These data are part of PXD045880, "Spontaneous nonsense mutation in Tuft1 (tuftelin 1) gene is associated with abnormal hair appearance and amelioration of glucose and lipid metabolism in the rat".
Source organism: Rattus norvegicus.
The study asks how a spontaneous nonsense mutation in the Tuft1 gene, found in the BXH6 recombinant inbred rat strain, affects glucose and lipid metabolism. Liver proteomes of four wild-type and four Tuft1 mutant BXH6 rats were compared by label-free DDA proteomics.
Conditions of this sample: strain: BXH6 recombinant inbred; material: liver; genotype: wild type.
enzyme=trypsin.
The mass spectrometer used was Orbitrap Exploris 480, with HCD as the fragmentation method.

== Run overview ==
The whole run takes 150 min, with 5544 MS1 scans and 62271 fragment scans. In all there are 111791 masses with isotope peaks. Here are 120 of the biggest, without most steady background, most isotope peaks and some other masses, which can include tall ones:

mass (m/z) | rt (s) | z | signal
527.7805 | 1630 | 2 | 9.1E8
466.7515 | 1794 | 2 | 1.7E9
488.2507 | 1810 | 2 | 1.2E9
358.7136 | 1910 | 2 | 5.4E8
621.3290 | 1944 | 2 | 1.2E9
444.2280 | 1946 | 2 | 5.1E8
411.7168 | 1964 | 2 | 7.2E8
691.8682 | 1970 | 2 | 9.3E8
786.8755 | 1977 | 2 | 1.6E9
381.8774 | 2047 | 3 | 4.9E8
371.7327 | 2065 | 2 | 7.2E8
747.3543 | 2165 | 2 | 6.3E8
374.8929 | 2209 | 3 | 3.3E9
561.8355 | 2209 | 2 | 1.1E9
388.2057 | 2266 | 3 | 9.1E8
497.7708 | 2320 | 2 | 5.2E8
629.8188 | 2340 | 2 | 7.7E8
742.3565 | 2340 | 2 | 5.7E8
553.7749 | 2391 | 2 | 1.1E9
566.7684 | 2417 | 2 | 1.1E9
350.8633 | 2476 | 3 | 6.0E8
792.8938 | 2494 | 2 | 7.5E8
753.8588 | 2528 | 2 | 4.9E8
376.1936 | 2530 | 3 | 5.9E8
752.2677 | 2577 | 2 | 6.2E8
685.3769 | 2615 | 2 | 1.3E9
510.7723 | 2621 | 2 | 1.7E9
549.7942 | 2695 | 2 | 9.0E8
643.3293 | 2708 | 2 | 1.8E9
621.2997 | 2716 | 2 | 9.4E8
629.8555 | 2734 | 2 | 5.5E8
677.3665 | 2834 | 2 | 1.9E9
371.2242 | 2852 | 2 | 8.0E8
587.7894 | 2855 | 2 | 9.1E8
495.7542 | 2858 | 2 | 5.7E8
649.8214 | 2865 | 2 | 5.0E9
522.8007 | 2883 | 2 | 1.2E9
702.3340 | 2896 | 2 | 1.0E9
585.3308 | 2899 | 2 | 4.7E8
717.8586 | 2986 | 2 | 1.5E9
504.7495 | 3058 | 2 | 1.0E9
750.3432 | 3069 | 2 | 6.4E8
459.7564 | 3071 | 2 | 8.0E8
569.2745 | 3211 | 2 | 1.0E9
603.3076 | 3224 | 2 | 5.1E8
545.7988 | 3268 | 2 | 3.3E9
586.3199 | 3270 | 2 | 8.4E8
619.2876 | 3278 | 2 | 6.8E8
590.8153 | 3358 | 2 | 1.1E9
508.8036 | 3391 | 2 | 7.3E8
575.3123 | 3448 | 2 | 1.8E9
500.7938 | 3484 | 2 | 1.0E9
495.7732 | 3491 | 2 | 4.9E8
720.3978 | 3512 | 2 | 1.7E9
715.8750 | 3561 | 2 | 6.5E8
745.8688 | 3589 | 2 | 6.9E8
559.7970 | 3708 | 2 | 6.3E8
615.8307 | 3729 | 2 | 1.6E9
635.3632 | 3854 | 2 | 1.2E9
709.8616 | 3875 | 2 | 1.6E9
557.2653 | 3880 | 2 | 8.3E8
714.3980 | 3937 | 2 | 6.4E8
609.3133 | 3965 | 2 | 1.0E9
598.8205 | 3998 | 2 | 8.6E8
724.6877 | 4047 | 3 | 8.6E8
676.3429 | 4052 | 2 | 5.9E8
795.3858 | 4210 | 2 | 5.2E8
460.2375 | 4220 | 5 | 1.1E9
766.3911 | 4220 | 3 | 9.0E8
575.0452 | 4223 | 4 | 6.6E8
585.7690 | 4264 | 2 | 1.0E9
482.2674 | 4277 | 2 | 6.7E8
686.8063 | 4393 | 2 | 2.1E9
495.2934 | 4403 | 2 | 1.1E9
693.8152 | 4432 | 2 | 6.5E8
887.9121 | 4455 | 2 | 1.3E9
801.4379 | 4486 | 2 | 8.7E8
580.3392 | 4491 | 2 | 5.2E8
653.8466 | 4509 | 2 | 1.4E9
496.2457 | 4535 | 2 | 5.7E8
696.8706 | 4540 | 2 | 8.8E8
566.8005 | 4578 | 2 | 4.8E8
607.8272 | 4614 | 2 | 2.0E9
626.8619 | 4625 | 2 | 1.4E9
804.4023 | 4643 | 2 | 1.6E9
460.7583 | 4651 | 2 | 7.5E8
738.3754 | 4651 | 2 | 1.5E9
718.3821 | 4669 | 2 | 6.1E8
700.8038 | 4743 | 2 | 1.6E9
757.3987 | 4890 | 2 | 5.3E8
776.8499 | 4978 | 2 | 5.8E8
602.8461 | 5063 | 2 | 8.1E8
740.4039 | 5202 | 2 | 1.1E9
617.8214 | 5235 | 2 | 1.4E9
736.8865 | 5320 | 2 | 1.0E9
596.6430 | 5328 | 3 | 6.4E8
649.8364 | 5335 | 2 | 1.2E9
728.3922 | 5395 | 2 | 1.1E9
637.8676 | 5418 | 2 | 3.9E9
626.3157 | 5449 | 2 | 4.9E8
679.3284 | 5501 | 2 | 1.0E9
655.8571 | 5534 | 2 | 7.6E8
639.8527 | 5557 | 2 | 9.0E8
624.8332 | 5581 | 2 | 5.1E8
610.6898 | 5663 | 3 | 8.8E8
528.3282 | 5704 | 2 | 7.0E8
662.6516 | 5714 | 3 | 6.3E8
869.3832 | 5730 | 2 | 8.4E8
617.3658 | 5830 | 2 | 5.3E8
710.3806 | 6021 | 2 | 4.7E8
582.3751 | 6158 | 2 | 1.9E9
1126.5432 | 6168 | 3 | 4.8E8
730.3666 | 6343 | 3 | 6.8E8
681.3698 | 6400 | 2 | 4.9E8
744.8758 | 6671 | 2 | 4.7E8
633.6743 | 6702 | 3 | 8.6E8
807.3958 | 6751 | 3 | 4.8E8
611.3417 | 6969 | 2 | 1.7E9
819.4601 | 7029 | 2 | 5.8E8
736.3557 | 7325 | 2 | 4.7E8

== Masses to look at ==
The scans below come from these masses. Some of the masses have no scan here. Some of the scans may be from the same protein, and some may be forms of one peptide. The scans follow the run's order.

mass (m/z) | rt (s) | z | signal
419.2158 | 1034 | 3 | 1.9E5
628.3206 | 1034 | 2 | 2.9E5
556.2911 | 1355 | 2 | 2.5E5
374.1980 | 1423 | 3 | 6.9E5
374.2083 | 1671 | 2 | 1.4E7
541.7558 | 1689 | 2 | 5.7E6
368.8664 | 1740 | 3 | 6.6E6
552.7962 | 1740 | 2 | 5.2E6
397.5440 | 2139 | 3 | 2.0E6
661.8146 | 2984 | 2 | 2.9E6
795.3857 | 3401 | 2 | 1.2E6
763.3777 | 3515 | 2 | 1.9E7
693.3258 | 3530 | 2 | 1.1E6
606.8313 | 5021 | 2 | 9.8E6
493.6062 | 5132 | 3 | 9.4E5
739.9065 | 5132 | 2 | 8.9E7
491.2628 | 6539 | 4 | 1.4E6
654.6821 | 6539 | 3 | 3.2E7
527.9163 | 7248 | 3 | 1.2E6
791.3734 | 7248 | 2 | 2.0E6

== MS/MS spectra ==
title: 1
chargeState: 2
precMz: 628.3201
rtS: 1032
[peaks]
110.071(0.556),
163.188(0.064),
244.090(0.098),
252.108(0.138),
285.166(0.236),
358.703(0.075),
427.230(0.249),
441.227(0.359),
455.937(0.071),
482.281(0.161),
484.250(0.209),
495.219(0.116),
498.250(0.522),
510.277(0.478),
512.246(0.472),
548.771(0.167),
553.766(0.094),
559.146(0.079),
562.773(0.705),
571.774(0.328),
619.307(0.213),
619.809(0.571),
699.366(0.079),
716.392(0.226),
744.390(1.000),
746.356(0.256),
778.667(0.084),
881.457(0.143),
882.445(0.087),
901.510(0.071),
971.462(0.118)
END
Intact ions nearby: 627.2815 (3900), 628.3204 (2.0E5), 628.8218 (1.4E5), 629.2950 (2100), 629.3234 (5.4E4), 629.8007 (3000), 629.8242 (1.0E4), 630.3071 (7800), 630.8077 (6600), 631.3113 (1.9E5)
Assigned peaks: y4 (512.246) | y6 (746.356) | y8 (971.462) | b2 (285.166) | b4 (510.277) | b6 (744.390) | b7^2 (441.227) | b8^2 (498.250) | b9^2 (562.773) | y4-NH3 (495.219) | b9-H2O^2 (553.766) | a4 (482.281) | a6 (716.392) | parent-H2O^2 (619.307) | parent-NH3^2 (619.809) | int(NE) (244.090) | int(HN) (252.108) | H immonium (110.071)
Best match: RQPQPHHNEL
Match confidence: 0.99

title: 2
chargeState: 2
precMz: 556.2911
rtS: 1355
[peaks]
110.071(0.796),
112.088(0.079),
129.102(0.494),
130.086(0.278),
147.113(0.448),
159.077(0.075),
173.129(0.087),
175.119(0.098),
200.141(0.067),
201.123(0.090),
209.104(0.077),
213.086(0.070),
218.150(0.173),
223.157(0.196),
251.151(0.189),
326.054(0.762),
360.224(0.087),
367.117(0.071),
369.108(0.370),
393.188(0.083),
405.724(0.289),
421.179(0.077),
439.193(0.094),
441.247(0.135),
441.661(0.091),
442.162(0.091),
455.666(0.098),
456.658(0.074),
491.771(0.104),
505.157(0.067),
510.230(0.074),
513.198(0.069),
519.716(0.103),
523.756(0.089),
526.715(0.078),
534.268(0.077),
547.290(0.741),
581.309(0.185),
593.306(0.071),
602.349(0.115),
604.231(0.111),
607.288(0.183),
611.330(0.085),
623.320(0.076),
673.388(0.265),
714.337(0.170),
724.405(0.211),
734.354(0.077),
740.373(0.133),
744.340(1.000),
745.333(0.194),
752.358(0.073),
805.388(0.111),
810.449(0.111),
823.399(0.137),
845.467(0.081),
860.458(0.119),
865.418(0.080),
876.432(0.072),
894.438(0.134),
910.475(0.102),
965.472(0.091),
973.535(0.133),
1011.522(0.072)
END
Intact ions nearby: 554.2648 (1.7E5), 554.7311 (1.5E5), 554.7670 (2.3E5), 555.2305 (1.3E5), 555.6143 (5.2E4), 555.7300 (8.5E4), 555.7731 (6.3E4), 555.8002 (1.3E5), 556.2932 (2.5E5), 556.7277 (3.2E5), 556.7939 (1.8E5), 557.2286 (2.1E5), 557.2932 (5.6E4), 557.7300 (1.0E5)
Assigned peaks: y1 (147.113) | y2 (218.150) | y4 (360.224) | y6 (602.349) | y7 (673.388) | y8 (810.449) | y8^2 (405.724) | y9^2 (441.247) | y10^2 (491.771) | b4 (439.193) | b5 (510.230) | b6 (623.320) | b7 (752.358) | b8 (823.399) | b9 (894.438) | b10 (965.472) | y1-H2O (129.102) | y1-NH3 (130.086) | y2-H2O (200.141) | y2-NH3 (201.123) | b2-H2O (213.086) | b4-H2O (421.179) | b7-H2O (734.354) | b8-H2O (805.388) | b9-H2O (876.432) | parent-H2O^2 (547.290) | int(AH) (209.104) | H immonium (110.071)
Best match: ETAHALEAAAK
Match confidence: 0.99

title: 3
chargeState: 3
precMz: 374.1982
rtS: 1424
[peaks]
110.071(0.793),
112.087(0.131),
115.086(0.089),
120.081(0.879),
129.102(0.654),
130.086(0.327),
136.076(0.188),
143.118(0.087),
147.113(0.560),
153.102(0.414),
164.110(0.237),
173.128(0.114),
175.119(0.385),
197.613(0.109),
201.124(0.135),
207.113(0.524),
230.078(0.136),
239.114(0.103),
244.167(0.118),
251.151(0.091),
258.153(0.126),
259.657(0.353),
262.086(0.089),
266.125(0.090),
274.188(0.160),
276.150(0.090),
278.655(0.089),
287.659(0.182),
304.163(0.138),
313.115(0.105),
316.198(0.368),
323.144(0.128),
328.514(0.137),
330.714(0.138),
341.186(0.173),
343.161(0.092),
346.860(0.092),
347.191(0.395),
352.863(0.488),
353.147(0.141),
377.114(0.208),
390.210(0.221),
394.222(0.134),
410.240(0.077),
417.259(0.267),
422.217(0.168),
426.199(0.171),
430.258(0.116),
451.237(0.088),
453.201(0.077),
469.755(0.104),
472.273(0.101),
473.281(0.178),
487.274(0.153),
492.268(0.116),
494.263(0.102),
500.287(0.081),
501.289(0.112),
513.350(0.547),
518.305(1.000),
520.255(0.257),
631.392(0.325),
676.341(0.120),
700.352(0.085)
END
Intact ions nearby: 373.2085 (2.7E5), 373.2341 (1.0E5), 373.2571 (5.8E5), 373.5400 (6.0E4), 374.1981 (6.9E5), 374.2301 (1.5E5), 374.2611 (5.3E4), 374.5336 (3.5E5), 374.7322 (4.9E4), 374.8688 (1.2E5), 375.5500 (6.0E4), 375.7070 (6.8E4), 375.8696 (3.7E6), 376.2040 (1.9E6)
Assigned peaks: y1 (147.113) | y3 (417.259) | y4 (518.305) | y4^2 (259.657) | y5 (631.392) | y5^2 (316.198) | y7^2 (430.258) | y8^2 (487.274) | b2 (262.086) | b3 (377.114) | y1-H2O (129.102) | y1-NH3 (130.086) | b3-CH4SO (313.115) | b4-CH4SO (426.199) | parent-CH4SO^3 (352.863) | int(NDL) (343.161) | R-NH3 immonium (112.087)
Best match: M[Oxidation]NDLLTNRK
Match confidence: 0.99

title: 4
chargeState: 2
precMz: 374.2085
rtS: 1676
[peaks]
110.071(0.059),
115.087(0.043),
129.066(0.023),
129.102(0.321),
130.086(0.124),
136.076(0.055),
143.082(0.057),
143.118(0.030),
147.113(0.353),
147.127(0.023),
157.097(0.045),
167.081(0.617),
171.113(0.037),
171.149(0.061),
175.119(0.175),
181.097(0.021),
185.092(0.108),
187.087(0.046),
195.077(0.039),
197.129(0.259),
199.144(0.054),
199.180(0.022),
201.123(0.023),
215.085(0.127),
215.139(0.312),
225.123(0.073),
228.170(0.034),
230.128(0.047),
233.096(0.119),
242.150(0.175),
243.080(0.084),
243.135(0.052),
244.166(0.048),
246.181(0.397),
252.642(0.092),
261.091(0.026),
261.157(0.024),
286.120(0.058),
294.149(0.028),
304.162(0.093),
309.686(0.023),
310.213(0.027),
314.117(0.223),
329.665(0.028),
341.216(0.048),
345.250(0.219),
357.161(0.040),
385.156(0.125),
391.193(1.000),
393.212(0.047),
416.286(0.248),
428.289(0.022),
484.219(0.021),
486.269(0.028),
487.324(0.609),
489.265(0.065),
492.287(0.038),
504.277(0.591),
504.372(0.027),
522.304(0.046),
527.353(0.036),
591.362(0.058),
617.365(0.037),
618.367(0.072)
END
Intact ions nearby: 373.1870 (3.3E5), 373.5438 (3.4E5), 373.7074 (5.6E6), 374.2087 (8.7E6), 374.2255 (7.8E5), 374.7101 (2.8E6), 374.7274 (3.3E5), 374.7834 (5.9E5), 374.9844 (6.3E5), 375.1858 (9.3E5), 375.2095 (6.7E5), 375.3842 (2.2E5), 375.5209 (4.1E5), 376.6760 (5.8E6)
Assigned peaks: y1 (147.113) | y2 (246.181) | y3 (345.250) | y4 (416.286) | y5 (487.324) | y5^2 (244.166) | y6 (618.367) | y6^2 (309.686) | b2 (261.091) | y1-H2O (129.102) | y1-NH3 (130.086) | y2-H2O (228.170) | b2-H2O (243.080) | b3-H2O (314.117) | b4-H2O (385.156) | b5-H2O (484.219) | a2 (233.096) | int(AAV) (242.150) | int(AAVV) (341.216)
Best match: EMAAVVK
Match confidence: 0.99

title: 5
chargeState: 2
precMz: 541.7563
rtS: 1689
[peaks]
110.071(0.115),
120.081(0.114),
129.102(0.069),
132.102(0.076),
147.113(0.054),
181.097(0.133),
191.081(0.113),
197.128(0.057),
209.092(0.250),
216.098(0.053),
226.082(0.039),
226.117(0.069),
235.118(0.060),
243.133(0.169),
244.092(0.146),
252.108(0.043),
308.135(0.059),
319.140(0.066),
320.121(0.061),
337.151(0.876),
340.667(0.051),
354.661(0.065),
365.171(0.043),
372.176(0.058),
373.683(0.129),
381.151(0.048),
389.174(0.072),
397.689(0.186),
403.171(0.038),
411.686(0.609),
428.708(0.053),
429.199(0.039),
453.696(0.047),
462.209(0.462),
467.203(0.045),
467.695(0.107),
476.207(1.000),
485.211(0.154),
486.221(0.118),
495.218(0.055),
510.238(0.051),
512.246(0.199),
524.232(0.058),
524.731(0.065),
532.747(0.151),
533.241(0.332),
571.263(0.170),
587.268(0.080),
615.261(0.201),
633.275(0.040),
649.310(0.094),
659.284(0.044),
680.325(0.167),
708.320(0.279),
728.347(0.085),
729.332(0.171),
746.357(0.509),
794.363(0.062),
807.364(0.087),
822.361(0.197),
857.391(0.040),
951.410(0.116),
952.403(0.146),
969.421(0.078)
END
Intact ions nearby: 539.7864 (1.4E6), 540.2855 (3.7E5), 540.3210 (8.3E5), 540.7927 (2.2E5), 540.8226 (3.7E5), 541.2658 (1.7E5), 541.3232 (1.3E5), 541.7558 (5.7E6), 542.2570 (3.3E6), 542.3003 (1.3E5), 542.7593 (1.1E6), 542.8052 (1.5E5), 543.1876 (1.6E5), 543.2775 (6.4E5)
Relative to scan 1, this peptide measures about 173.13 Da lighter. Shared peaks include that scan's y4 and y6. Moved by the same mass, divided by the ion's charge: that scan's b4 to 337.151 (b3 here), b6 to 571.263 (b5 here), b7^2 to 354.661 (b6^2 here), b8^2 to 411.686 (b7^2 here), b9^2 to 476.207 (b8^2 here).
Assigned peaks: y1 (132.102) | y4 (512.246) | y5 (649.310) | y6 (746.357) | y6^2 (373.683) | b2 (209.092) | b3 (337.151) | b5 (571.263) | b6 (708.320) | b6^2 (354.661) | b7 (822.361) | b7^2 (411.686) | b8 (951.410) | b8^2 (476.207) | y2-H2O (243.133) | y4-NH3 (495.218) | y6-H2O (728.347) | y6-NH3 (729.332) | y6-NH3^2 (365.171) | y7-NH3 (857.391) | y7-H2O^2 (428.708) | y7-NH3^2 (429.199) | b2-H2O (191.081) | b3-H2O (319.140) | b3-NH3 (320.121) | b7-NH3^2 (403.171) | b8-H2O^2 (467.203) | b8-NH3^2 (467.695) | a2 (181.097) | a6 (680.325) | parent-H2O^2 (532.747) | parent-NH3^2 (533.241) | int(NE-CO) (216.098) | int(NE-H2O) (226.082) | int(PQ) (226.117) | int(PH) (235.118) | int(NE) (244.092) | int(HN) (252.108) | int(PHH) (372.176) | int(HNE) (381.151) | int(PHHN) (486.221) | int(PHHNE) (615.261) | H immonium (110.071)
Best match: [Gln->pyro-Glu]-QPQPHHNEL
Match confidence: 0.99

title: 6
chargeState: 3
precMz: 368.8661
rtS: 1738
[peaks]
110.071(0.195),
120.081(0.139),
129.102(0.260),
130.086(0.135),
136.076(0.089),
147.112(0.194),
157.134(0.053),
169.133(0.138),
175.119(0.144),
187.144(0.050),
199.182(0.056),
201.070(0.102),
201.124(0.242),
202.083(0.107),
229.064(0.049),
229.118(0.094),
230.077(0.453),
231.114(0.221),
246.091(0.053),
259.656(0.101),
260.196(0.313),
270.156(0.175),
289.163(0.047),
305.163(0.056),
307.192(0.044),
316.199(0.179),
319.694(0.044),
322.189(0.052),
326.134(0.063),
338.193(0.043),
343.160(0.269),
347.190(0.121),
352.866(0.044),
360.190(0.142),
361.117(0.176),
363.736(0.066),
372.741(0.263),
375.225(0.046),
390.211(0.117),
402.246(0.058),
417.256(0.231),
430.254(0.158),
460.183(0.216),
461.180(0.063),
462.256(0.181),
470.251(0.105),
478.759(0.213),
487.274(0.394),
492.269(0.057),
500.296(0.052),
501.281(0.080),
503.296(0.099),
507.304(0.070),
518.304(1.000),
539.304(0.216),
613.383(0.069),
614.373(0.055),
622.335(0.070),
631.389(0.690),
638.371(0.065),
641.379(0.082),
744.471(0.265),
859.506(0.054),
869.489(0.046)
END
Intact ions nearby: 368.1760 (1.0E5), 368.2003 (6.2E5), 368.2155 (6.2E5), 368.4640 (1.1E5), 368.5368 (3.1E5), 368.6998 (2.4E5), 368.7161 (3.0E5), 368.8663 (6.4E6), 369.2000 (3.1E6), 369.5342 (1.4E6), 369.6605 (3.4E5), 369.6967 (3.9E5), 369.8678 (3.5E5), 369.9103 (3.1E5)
Relative to scan 3, this peptide measures about 16.00 Da lighter. Shared peaks include that scan's y1, y3, y4, y4^2, y5, y5^2, y7^2 and y8^2. Shifted by that mass: scan 3's b2 to 246.091, b3 to 361.117.
Assigned peaks: y1 (147.112) | y3 (417.256) | y4 (518.304) | y4^2 (259.656) | y5 (631.389) | y5^2 (316.199) | y6 (744.471) | y6^2 (372.741) | y7 (859.506) | y7^2 (430.254) | y8^2 (487.274) | b2 (246.091) | b3 (361.117) | y1-H2O (129.102) | y1-NH3 (130.086) | y4-H2O (500.296) | y4-NH3 (501.281) | y5-H2O (613.383) | y5-H2O^2 (307.192) | y6-H2O^2 (363.736) | y8-NH3^2 (478.759) | b2-NH3 (229.064) | int(DL-CO) (201.124) | int(ND-CO) (202.083) | int(DL) (229.118) | int(ND) (230.077) | int(NDL) (343.160)
Best match: MNDLLTNRK
Match confidence: 0.99

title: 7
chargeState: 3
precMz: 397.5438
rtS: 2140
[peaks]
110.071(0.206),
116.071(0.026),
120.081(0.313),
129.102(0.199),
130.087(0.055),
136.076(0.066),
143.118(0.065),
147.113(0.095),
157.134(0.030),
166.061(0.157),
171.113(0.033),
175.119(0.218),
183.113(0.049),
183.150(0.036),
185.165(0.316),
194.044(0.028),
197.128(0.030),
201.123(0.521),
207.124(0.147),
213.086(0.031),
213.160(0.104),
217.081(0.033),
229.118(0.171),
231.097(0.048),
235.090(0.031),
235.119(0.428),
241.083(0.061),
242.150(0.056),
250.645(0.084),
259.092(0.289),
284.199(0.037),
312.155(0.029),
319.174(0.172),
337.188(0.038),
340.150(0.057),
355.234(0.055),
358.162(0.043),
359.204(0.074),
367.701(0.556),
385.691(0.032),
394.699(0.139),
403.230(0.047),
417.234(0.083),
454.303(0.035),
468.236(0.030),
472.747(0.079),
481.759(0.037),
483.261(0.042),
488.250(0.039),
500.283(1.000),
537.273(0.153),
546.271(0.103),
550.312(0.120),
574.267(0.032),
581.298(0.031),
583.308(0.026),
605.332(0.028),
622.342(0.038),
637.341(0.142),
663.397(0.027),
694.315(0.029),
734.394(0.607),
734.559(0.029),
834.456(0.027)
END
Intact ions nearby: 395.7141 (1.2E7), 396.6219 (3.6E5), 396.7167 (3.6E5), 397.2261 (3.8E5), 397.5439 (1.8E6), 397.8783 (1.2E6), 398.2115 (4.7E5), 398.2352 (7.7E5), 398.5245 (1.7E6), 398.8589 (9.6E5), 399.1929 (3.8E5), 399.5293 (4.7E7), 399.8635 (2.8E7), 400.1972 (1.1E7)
Assigned peaks: y1 (175.119) | y3 (403.230) | y4 (500.283) | y4^2 (250.645) | y5 (637.341) | y5^2 (319.174) | y6 (734.394) | y6^2 (367.701) | y7^2 (417.234) | y8^2 (481.759) | b2 (229.118) | b3 (358.162) | b7^2 (394.699) | y4-NH3 (483.261) | y8-H2O^2 (472.747) | y9-H2O^2 (537.273) | b3-H2O (340.150) | b7-H2O^2 (385.691) | a2 (201.123) | int(VP) (197.128) | int(PH-CO) (207.124) | int(EE-CO) (231.097) | int(PH) (235.119) | int(EE-H2O) (241.083) | int(EE) (259.092) | H immonium (110.071)
Best match: VEEVPHPLDR
Match confidence: 0.99

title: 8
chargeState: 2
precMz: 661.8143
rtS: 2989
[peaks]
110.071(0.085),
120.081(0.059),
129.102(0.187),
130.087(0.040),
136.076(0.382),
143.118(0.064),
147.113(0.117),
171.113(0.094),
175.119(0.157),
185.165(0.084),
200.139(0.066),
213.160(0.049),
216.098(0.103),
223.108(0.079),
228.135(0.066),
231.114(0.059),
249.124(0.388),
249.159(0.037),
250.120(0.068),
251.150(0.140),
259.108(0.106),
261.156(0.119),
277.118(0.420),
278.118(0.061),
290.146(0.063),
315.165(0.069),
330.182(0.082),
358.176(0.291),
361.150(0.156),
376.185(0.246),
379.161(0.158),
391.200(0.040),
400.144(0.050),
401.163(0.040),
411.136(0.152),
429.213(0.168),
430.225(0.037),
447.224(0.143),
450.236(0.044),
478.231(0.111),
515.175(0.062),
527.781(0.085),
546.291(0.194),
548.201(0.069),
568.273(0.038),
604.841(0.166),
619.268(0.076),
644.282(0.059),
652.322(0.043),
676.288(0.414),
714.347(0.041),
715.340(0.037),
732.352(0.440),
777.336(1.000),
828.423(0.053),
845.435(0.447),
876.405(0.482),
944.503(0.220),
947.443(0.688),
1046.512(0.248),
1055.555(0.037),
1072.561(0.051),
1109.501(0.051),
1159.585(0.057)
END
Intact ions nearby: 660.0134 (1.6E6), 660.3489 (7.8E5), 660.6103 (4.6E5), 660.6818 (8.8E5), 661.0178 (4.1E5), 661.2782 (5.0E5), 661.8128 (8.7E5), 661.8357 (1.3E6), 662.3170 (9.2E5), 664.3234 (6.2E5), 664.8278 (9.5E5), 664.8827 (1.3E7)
Assigned peaks: y1 (175.119) | y2 (290.146) | y5 (619.268) | y6 (676.288) | y7 (777.336) | y8 (876.405) | y9 (947.443) | y10 (1046.512) | b2 (277.118) | b3 (376.185) | b4 (447.224) | b5 (546.291) | b2-H2O (259.108) | b3-H2O (358.176) | b4-H2O (429.213) | a2 (249.124) | int(VA-CO) (143.118) | int(VA) (171.113) | F immonium (120.081)
Best match: EFVAVTGAEEDR
Match confidence: 0.99

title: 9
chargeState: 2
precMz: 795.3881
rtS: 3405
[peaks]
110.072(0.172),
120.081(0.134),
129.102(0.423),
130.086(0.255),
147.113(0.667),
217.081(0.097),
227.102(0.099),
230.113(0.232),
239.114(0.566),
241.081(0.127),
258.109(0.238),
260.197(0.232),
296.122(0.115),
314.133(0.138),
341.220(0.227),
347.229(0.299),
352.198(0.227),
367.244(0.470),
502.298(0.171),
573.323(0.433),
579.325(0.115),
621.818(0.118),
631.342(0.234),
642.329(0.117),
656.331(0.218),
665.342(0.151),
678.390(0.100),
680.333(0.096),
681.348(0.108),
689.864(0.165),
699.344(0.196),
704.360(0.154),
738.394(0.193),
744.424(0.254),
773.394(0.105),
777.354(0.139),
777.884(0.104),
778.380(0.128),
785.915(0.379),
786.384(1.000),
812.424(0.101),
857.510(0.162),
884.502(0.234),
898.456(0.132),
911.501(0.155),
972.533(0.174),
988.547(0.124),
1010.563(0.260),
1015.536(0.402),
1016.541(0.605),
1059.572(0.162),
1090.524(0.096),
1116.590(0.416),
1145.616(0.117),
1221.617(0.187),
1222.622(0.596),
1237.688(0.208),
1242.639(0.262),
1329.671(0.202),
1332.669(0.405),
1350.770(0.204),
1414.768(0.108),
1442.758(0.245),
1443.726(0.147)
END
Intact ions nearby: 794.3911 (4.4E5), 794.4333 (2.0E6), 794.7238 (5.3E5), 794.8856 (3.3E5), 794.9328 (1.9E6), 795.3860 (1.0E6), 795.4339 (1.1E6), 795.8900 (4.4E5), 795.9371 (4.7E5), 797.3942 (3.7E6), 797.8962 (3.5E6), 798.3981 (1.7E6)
Assigned peaks: y1 (147.113) | y2 (260.197) | y4 (502.298) | y5 (631.342) | y6 (744.424) | y7 (857.510) | y8 (972.533) | y9 (1059.572) | y10 (1116.590) | y12 (1332.669) | b2 (258.109) | y1-H2O (129.102) | y1-NH3 (130.086) | b2-NH3 (241.081) | a2 (230.113) | parent-H2O^2 (786.384)
Best match: QESEGSDLLENQIK
Match confidence: 0.99

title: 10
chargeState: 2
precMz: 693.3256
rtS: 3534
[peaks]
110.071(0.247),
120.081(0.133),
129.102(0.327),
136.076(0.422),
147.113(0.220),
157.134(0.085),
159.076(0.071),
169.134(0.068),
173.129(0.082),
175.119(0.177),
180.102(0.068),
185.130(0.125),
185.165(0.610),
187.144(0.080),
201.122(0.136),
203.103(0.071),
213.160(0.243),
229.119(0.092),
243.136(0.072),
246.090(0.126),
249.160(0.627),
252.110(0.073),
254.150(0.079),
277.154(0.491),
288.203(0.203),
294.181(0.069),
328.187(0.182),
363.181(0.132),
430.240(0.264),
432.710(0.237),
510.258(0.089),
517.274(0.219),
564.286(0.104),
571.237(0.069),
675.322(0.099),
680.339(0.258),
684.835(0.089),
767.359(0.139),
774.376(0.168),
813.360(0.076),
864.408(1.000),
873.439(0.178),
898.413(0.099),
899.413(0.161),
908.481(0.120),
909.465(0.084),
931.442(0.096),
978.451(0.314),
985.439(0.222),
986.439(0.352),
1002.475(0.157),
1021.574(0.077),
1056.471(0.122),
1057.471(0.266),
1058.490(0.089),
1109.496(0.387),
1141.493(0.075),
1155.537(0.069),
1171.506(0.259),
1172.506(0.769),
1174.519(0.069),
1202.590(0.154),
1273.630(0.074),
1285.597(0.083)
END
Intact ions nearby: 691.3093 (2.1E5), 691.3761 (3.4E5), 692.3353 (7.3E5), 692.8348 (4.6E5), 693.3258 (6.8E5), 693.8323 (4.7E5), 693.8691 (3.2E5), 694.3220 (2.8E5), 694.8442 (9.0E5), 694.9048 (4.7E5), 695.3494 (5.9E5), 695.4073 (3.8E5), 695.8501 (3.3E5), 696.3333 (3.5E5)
Assigned peaks: y1 (147.113) | y2 (294.181) | y4 (510.258) | y7 (767.359) | y8 (864.408) | y8^2 (432.710) | y9 (978.451) | y10 (1109.496) | b2 (277.154) | y1-H2O (129.102) | a2 (249.160) | int(PGAESE) (571.237) | F immonium (120.081) | Y immonium (136.076)
Best match: LYMNPGAESEFK
Match confidence: 0.99

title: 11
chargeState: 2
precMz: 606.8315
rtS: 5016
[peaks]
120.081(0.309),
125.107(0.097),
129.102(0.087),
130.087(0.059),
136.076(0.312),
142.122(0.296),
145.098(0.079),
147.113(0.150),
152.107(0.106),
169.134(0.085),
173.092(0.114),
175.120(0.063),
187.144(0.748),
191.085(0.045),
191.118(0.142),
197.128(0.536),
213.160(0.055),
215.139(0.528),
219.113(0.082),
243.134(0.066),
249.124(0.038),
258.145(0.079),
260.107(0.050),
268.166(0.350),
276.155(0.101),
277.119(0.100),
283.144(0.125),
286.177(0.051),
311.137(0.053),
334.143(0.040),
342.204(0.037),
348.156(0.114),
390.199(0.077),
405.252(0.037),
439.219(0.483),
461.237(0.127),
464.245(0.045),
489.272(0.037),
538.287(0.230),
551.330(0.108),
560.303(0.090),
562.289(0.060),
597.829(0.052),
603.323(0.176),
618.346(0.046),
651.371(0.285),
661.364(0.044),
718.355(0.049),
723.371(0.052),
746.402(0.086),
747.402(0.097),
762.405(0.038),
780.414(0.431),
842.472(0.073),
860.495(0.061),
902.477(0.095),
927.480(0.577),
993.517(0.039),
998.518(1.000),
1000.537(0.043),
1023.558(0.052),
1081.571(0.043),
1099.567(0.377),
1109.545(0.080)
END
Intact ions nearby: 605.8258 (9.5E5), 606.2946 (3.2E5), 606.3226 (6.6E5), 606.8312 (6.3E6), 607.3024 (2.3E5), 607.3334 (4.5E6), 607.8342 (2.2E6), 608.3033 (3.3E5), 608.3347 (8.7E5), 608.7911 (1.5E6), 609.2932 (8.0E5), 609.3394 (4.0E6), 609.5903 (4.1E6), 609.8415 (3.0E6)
Assigned peaks: y1 (147.113) | y2 (276.155) | y3 (439.219) | y4 (538.287) | y5 (651.371) | y6 (780.414) | y7 (927.480) | y7^2 (464.245) | y8 (998.518) | y9 (1099.567) | b2 (215.139) | b3 (286.177) | b5 (562.289) | y1-H2O (129.102) | y1-NH3 (130.087) | y2-H2O (258.145) | y6-H2O (762.405) | b2-H2O (197.128) | b3-H2O (268.166) | a2 (187.144) | parent-H2O^2 (597.829) | int(TA-CO) (145.098) | int(TA) (173.092) | int(AF-CO) (191.118) | int(LV) (213.160) | int(AF) (219.113) | int(EL) (243.134) | int(FE-CO) (249.124) | int(FE) (277.119) | int(ELV) (342.204) | int(AFE) (348.156) | int(AFEL) (461.237) | int(FELV) (489.272) | F immonium (120.081) | Y immonium (136.076)
Best match: LTAFELVYEK
Match confidence: 0.99

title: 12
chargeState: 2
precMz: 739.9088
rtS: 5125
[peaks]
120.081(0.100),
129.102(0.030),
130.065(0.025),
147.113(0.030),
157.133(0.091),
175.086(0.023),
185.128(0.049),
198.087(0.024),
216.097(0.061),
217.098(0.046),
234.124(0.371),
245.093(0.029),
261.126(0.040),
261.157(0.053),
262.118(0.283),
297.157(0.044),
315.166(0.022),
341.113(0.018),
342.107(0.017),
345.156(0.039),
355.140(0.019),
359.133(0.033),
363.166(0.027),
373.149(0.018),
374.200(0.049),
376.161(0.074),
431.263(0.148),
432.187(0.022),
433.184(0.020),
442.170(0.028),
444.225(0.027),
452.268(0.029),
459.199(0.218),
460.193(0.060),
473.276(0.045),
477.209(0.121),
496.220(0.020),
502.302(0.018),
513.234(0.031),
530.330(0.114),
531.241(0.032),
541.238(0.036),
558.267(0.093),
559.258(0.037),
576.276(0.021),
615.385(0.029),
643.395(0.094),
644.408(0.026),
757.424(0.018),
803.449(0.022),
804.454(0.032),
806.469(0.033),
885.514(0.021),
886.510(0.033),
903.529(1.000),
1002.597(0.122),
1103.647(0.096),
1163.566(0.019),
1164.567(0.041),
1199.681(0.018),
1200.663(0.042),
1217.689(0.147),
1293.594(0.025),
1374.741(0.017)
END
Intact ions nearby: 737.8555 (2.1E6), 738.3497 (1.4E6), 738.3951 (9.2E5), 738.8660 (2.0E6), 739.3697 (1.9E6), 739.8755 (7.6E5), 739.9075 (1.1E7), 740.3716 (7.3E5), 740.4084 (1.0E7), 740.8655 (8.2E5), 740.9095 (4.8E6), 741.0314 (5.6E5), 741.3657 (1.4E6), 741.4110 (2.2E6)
Assigned peaks: y1 (147.113) | y2 (261.157) | y4 (431.263) | y5 (530.330) | y7 (806.469) | y8 (903.529) | y8^2 (452.268) | y9 (1002.597) | y10 (1103.647) | y11 (1217.689) | b2 (262.118) | b3 (376.161) | b4 (477.209) | b5 (576.276) | y1-H2O (129.102) | y8-NH3 (886.510) | y11-H2O (1199.681) | b2-NH3 (245.093) | b3-NH3 (359.133) | b4-H2O (459.199) | b5-H2O (558.267) | a2 (234.124) | int(NT-H2O) (198.087) | int(NT) (216.097) | int(NTV-H2O) (297.157) | int(NTV) (315.166) | int(FNT-H2O) (345.156) | int(FNT) (363.166) | int(VPYI) (473.276) | F immonium (120.081)
Best match: NFNTVPYIVGINK
Match confidence: 0.99

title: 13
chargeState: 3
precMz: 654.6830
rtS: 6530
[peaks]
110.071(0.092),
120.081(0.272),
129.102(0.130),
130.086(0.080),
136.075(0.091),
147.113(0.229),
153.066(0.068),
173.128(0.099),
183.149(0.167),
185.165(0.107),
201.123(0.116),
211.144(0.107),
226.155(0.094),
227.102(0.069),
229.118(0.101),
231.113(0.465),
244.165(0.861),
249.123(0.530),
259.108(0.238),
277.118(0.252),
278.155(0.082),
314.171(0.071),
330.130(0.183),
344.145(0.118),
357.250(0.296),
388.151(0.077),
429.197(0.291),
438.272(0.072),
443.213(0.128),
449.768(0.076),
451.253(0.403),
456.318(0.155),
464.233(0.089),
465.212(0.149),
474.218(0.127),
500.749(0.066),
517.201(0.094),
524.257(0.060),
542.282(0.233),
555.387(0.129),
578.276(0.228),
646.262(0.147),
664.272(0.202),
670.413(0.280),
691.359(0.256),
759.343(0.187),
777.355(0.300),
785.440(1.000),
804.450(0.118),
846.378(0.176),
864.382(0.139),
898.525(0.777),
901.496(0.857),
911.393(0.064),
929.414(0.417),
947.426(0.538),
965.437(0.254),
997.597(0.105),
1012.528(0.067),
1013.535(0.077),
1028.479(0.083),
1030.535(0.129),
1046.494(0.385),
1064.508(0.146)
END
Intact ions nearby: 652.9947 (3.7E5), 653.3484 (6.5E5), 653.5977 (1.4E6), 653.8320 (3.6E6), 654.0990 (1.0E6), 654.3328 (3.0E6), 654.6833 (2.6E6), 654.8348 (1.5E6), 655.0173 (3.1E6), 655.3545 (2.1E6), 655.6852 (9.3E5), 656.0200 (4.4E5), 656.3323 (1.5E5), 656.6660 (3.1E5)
Assigned peaks: y1 (147.113) | y2 (244.165) | y3 (357.250) | y4 (456.318) | y5 (555.387) | y6 (670.413) | y7 (785.440) | y8 (898.525) | y8^2 (449.768) | y9 (997.597) | b4 (517.201) | b4^2 (259.108) | b5 (664.272) | b6 (777.355) | b7 (864.382) | b8 (965.437) | b9 (1064.508) | y1-H2O (129.102) | y1-NH3 (130.086) | y2-H2O (226.155) | b5-H2O (646.262) | b6-H2O (759.343) | b7-H2O (846.378) | b8-H2O (947.426) | b8-H2O^2 (474.218) | b9-H2O (1046.494) | int(LS-CO) (173.128) | int(LP-CO) (183.149) | int(LS) (201.123) | int(LP) (211.144) | int(ID) (229.118) | int(DVV) (314.171) | int(DDV) (330.130) | int(IDD) (344.145) | int(DDVV) (429.197) | int(VIDD) (443.213) | H immonium (110.071) | F immonium (120.081) | Y immonium (136.075)
Best match: ESYHFLSTVIDDVVLPK
Match confidence: 0.99
Looks chimeric with: EFEPLLNWMK, charge 2, m/z 653.83; its peaks: b2 (277.118) | y2 (278.155) | y3 (464.233) | y4 (578.276) | y5 (691.359) | y7 (901.496) | y8 (1030.535)

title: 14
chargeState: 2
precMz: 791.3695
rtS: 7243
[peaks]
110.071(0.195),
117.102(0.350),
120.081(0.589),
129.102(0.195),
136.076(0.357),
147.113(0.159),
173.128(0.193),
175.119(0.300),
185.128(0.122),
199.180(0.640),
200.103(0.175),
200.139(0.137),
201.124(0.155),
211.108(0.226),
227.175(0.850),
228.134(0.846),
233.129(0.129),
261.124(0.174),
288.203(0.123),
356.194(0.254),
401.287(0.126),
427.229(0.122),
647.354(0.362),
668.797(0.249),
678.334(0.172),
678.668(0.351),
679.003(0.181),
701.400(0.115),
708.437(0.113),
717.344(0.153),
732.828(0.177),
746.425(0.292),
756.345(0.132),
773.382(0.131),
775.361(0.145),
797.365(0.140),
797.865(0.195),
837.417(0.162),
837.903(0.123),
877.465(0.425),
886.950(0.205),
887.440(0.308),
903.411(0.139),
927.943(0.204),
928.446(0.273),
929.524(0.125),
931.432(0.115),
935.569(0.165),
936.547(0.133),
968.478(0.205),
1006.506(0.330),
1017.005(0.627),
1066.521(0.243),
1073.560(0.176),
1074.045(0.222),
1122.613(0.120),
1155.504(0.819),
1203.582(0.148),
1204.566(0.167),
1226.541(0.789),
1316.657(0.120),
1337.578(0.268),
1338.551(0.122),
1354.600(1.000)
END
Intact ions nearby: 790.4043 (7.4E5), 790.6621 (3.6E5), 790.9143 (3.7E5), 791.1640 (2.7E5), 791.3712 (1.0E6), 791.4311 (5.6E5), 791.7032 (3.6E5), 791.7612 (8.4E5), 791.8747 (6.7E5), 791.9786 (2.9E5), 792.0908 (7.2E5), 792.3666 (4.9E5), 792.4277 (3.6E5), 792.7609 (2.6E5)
Assigned peaks: y1 (175.119) | y2 (288.203) | y3 (401.287) | y5 (647.354) | y6 (746.425) | y7 (877.465) | y8 (1006.506) | y9 (1155.504) | y10 (1226.541) | y11 (1354.600) | b2 (228.134) | b3 (356.194) | b4 (427.229) | y11-NH3 (1337.578) | y11-H2O^2 (668.797) | y12-H2O^2 (732.828) | b2-NH3 (211.108) | a2 (200.139) | int(IL-CO) (199.180) | int(QA) (200.103) | int(IL) (227.175)
Best match: VQQAC[Methylthio]EMVMDILR
Match confidence: 0.99

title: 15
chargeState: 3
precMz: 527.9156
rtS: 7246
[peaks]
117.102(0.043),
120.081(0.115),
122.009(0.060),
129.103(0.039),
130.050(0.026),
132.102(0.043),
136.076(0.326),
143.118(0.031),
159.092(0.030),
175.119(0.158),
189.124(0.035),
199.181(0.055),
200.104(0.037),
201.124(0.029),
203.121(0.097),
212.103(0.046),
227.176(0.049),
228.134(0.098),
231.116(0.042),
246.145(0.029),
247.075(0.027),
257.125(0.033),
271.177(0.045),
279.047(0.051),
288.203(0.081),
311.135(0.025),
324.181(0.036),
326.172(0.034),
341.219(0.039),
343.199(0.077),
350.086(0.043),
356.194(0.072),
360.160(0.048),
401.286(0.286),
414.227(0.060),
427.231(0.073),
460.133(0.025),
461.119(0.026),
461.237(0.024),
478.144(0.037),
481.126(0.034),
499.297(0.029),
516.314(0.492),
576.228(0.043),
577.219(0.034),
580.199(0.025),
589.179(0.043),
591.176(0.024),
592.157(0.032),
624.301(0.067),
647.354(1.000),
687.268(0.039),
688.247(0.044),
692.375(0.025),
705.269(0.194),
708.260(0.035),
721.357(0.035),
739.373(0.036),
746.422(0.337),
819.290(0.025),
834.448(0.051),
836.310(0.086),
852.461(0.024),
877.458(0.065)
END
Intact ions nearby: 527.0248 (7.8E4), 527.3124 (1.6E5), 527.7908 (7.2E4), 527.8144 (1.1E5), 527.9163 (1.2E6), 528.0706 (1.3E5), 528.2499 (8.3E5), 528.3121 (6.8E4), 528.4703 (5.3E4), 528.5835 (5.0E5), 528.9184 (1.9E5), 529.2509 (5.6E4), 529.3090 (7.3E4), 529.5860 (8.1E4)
Same neutral mass as scan 14, at another charge and at about the same time. Recurring here: that scan's b3, b4, y1, y2, y3, y5, y6 and y7.
Assigned peaks: y1 (175.119) | y2 (288.203) | y3 (401.286) | y4 (516.314) | y5 (647.354) | y5^2 (324.181) | y6 (746.422) | y7 (877.458) | b2 (228.134) | b3 (356.194) | b4 (427.231) | b5 (576.228) | b6 (705.269) | b7 (836.310) | y2-NH3 (271.177) | b6-NH3 (688.247) | b7-NH3 (819.290) | int(IL-CO) (199.181) | int(QA) (200.104) | int(MV-CO) (203.121) | int(IL) (227.176) | int(MV) (231.116) | int(MD) (247.075) | int(QQ) (257.125) | int(C[Methylthio]E) (279.047) | int(AC[Methylthio]E) (350.086) | int(EMV) (360.160) | int(QAC[Methylthio]E) (478.144) | int(AC[Methylthio]EM) (481.126)
Best match: VQQAC[Methylthio]EMVMDILR
Match confidence: 0.99

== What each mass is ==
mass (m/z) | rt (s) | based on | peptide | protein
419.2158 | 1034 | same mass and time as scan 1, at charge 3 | RQPQPHHNEL | Liver carboxylesterase B-1 (Q63010) (or a close relative)
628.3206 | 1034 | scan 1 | RQPQPHHNEL | Liver carboxylesterase B-1 (Q63010) (or a close relative)
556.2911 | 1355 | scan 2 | ETAHALEAAAK | Ccdc141
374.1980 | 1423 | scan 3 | M[Oxidation]NDLLTNRK | Liver carboxylesterase B-1 (Q63010) (or a close relative)
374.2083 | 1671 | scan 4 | EMAAVVK | Got2
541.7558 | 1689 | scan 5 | [Gln->pyro-Glu]-QPQPHHNEL | Liver carboxylesterase B-1 (Q63010) (or a close relative)
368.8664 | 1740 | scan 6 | MNDLLTNRK | Liver carboxylesterase B-1 (Q63010) (or a close relative)
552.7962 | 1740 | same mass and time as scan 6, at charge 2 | MNDLLTNRK | Liver carboxylesterase B-1 (Q63010) (or a close relative)
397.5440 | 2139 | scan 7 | VEEVPHPLDR | Parp3
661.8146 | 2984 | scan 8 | EFVAVTGAEEDR | Nsfl1c
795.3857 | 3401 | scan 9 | QESEGSDLLENQIK | Vps13c
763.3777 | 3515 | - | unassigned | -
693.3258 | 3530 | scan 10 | LYMNPGAESEFK | Vps13c
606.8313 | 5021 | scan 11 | LTAFELVYEK | Mri1
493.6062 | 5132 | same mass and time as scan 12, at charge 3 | NFNTVPYIVGINK | Liver carboxylesterase B-1 (Q63010) (or a close relative)
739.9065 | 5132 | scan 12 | NFNTVPYIVGINK | Liver carboxylesterase B-1 (Q63010) (or a close relative)
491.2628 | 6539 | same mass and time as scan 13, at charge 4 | ESYHFLSTVIDDVVLPK | Liver carboxylesterase B-1 (Q63010)
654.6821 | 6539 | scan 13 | ESYHFLSTVIDDVVLPK | Liver carboxylesterase B-1 (Q63010)
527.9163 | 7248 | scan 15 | VQQAC[Methylthio]EMVMDILR | Khsrp
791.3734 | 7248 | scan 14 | VQQAC[Methylthio]EMVMDILR | Khsrp

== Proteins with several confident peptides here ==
- Scans 1, 3, 5, 6, 12 and 13: 5 peptides of Liver carboxylesterase B-1 (Q63010). These scans cover residues 97-105, 313-329, 339-351 and 552-561 of its 561 residues. 4 of the peptides could also come from a close relative.
- Scans 9 and 10: 2 peptides of Vacuolar protein sorting 13 homolog C (Vps13c, A0A8I5ZMR7). These scans cover residues 282-293 and 3584-3597 of its 3718 residues.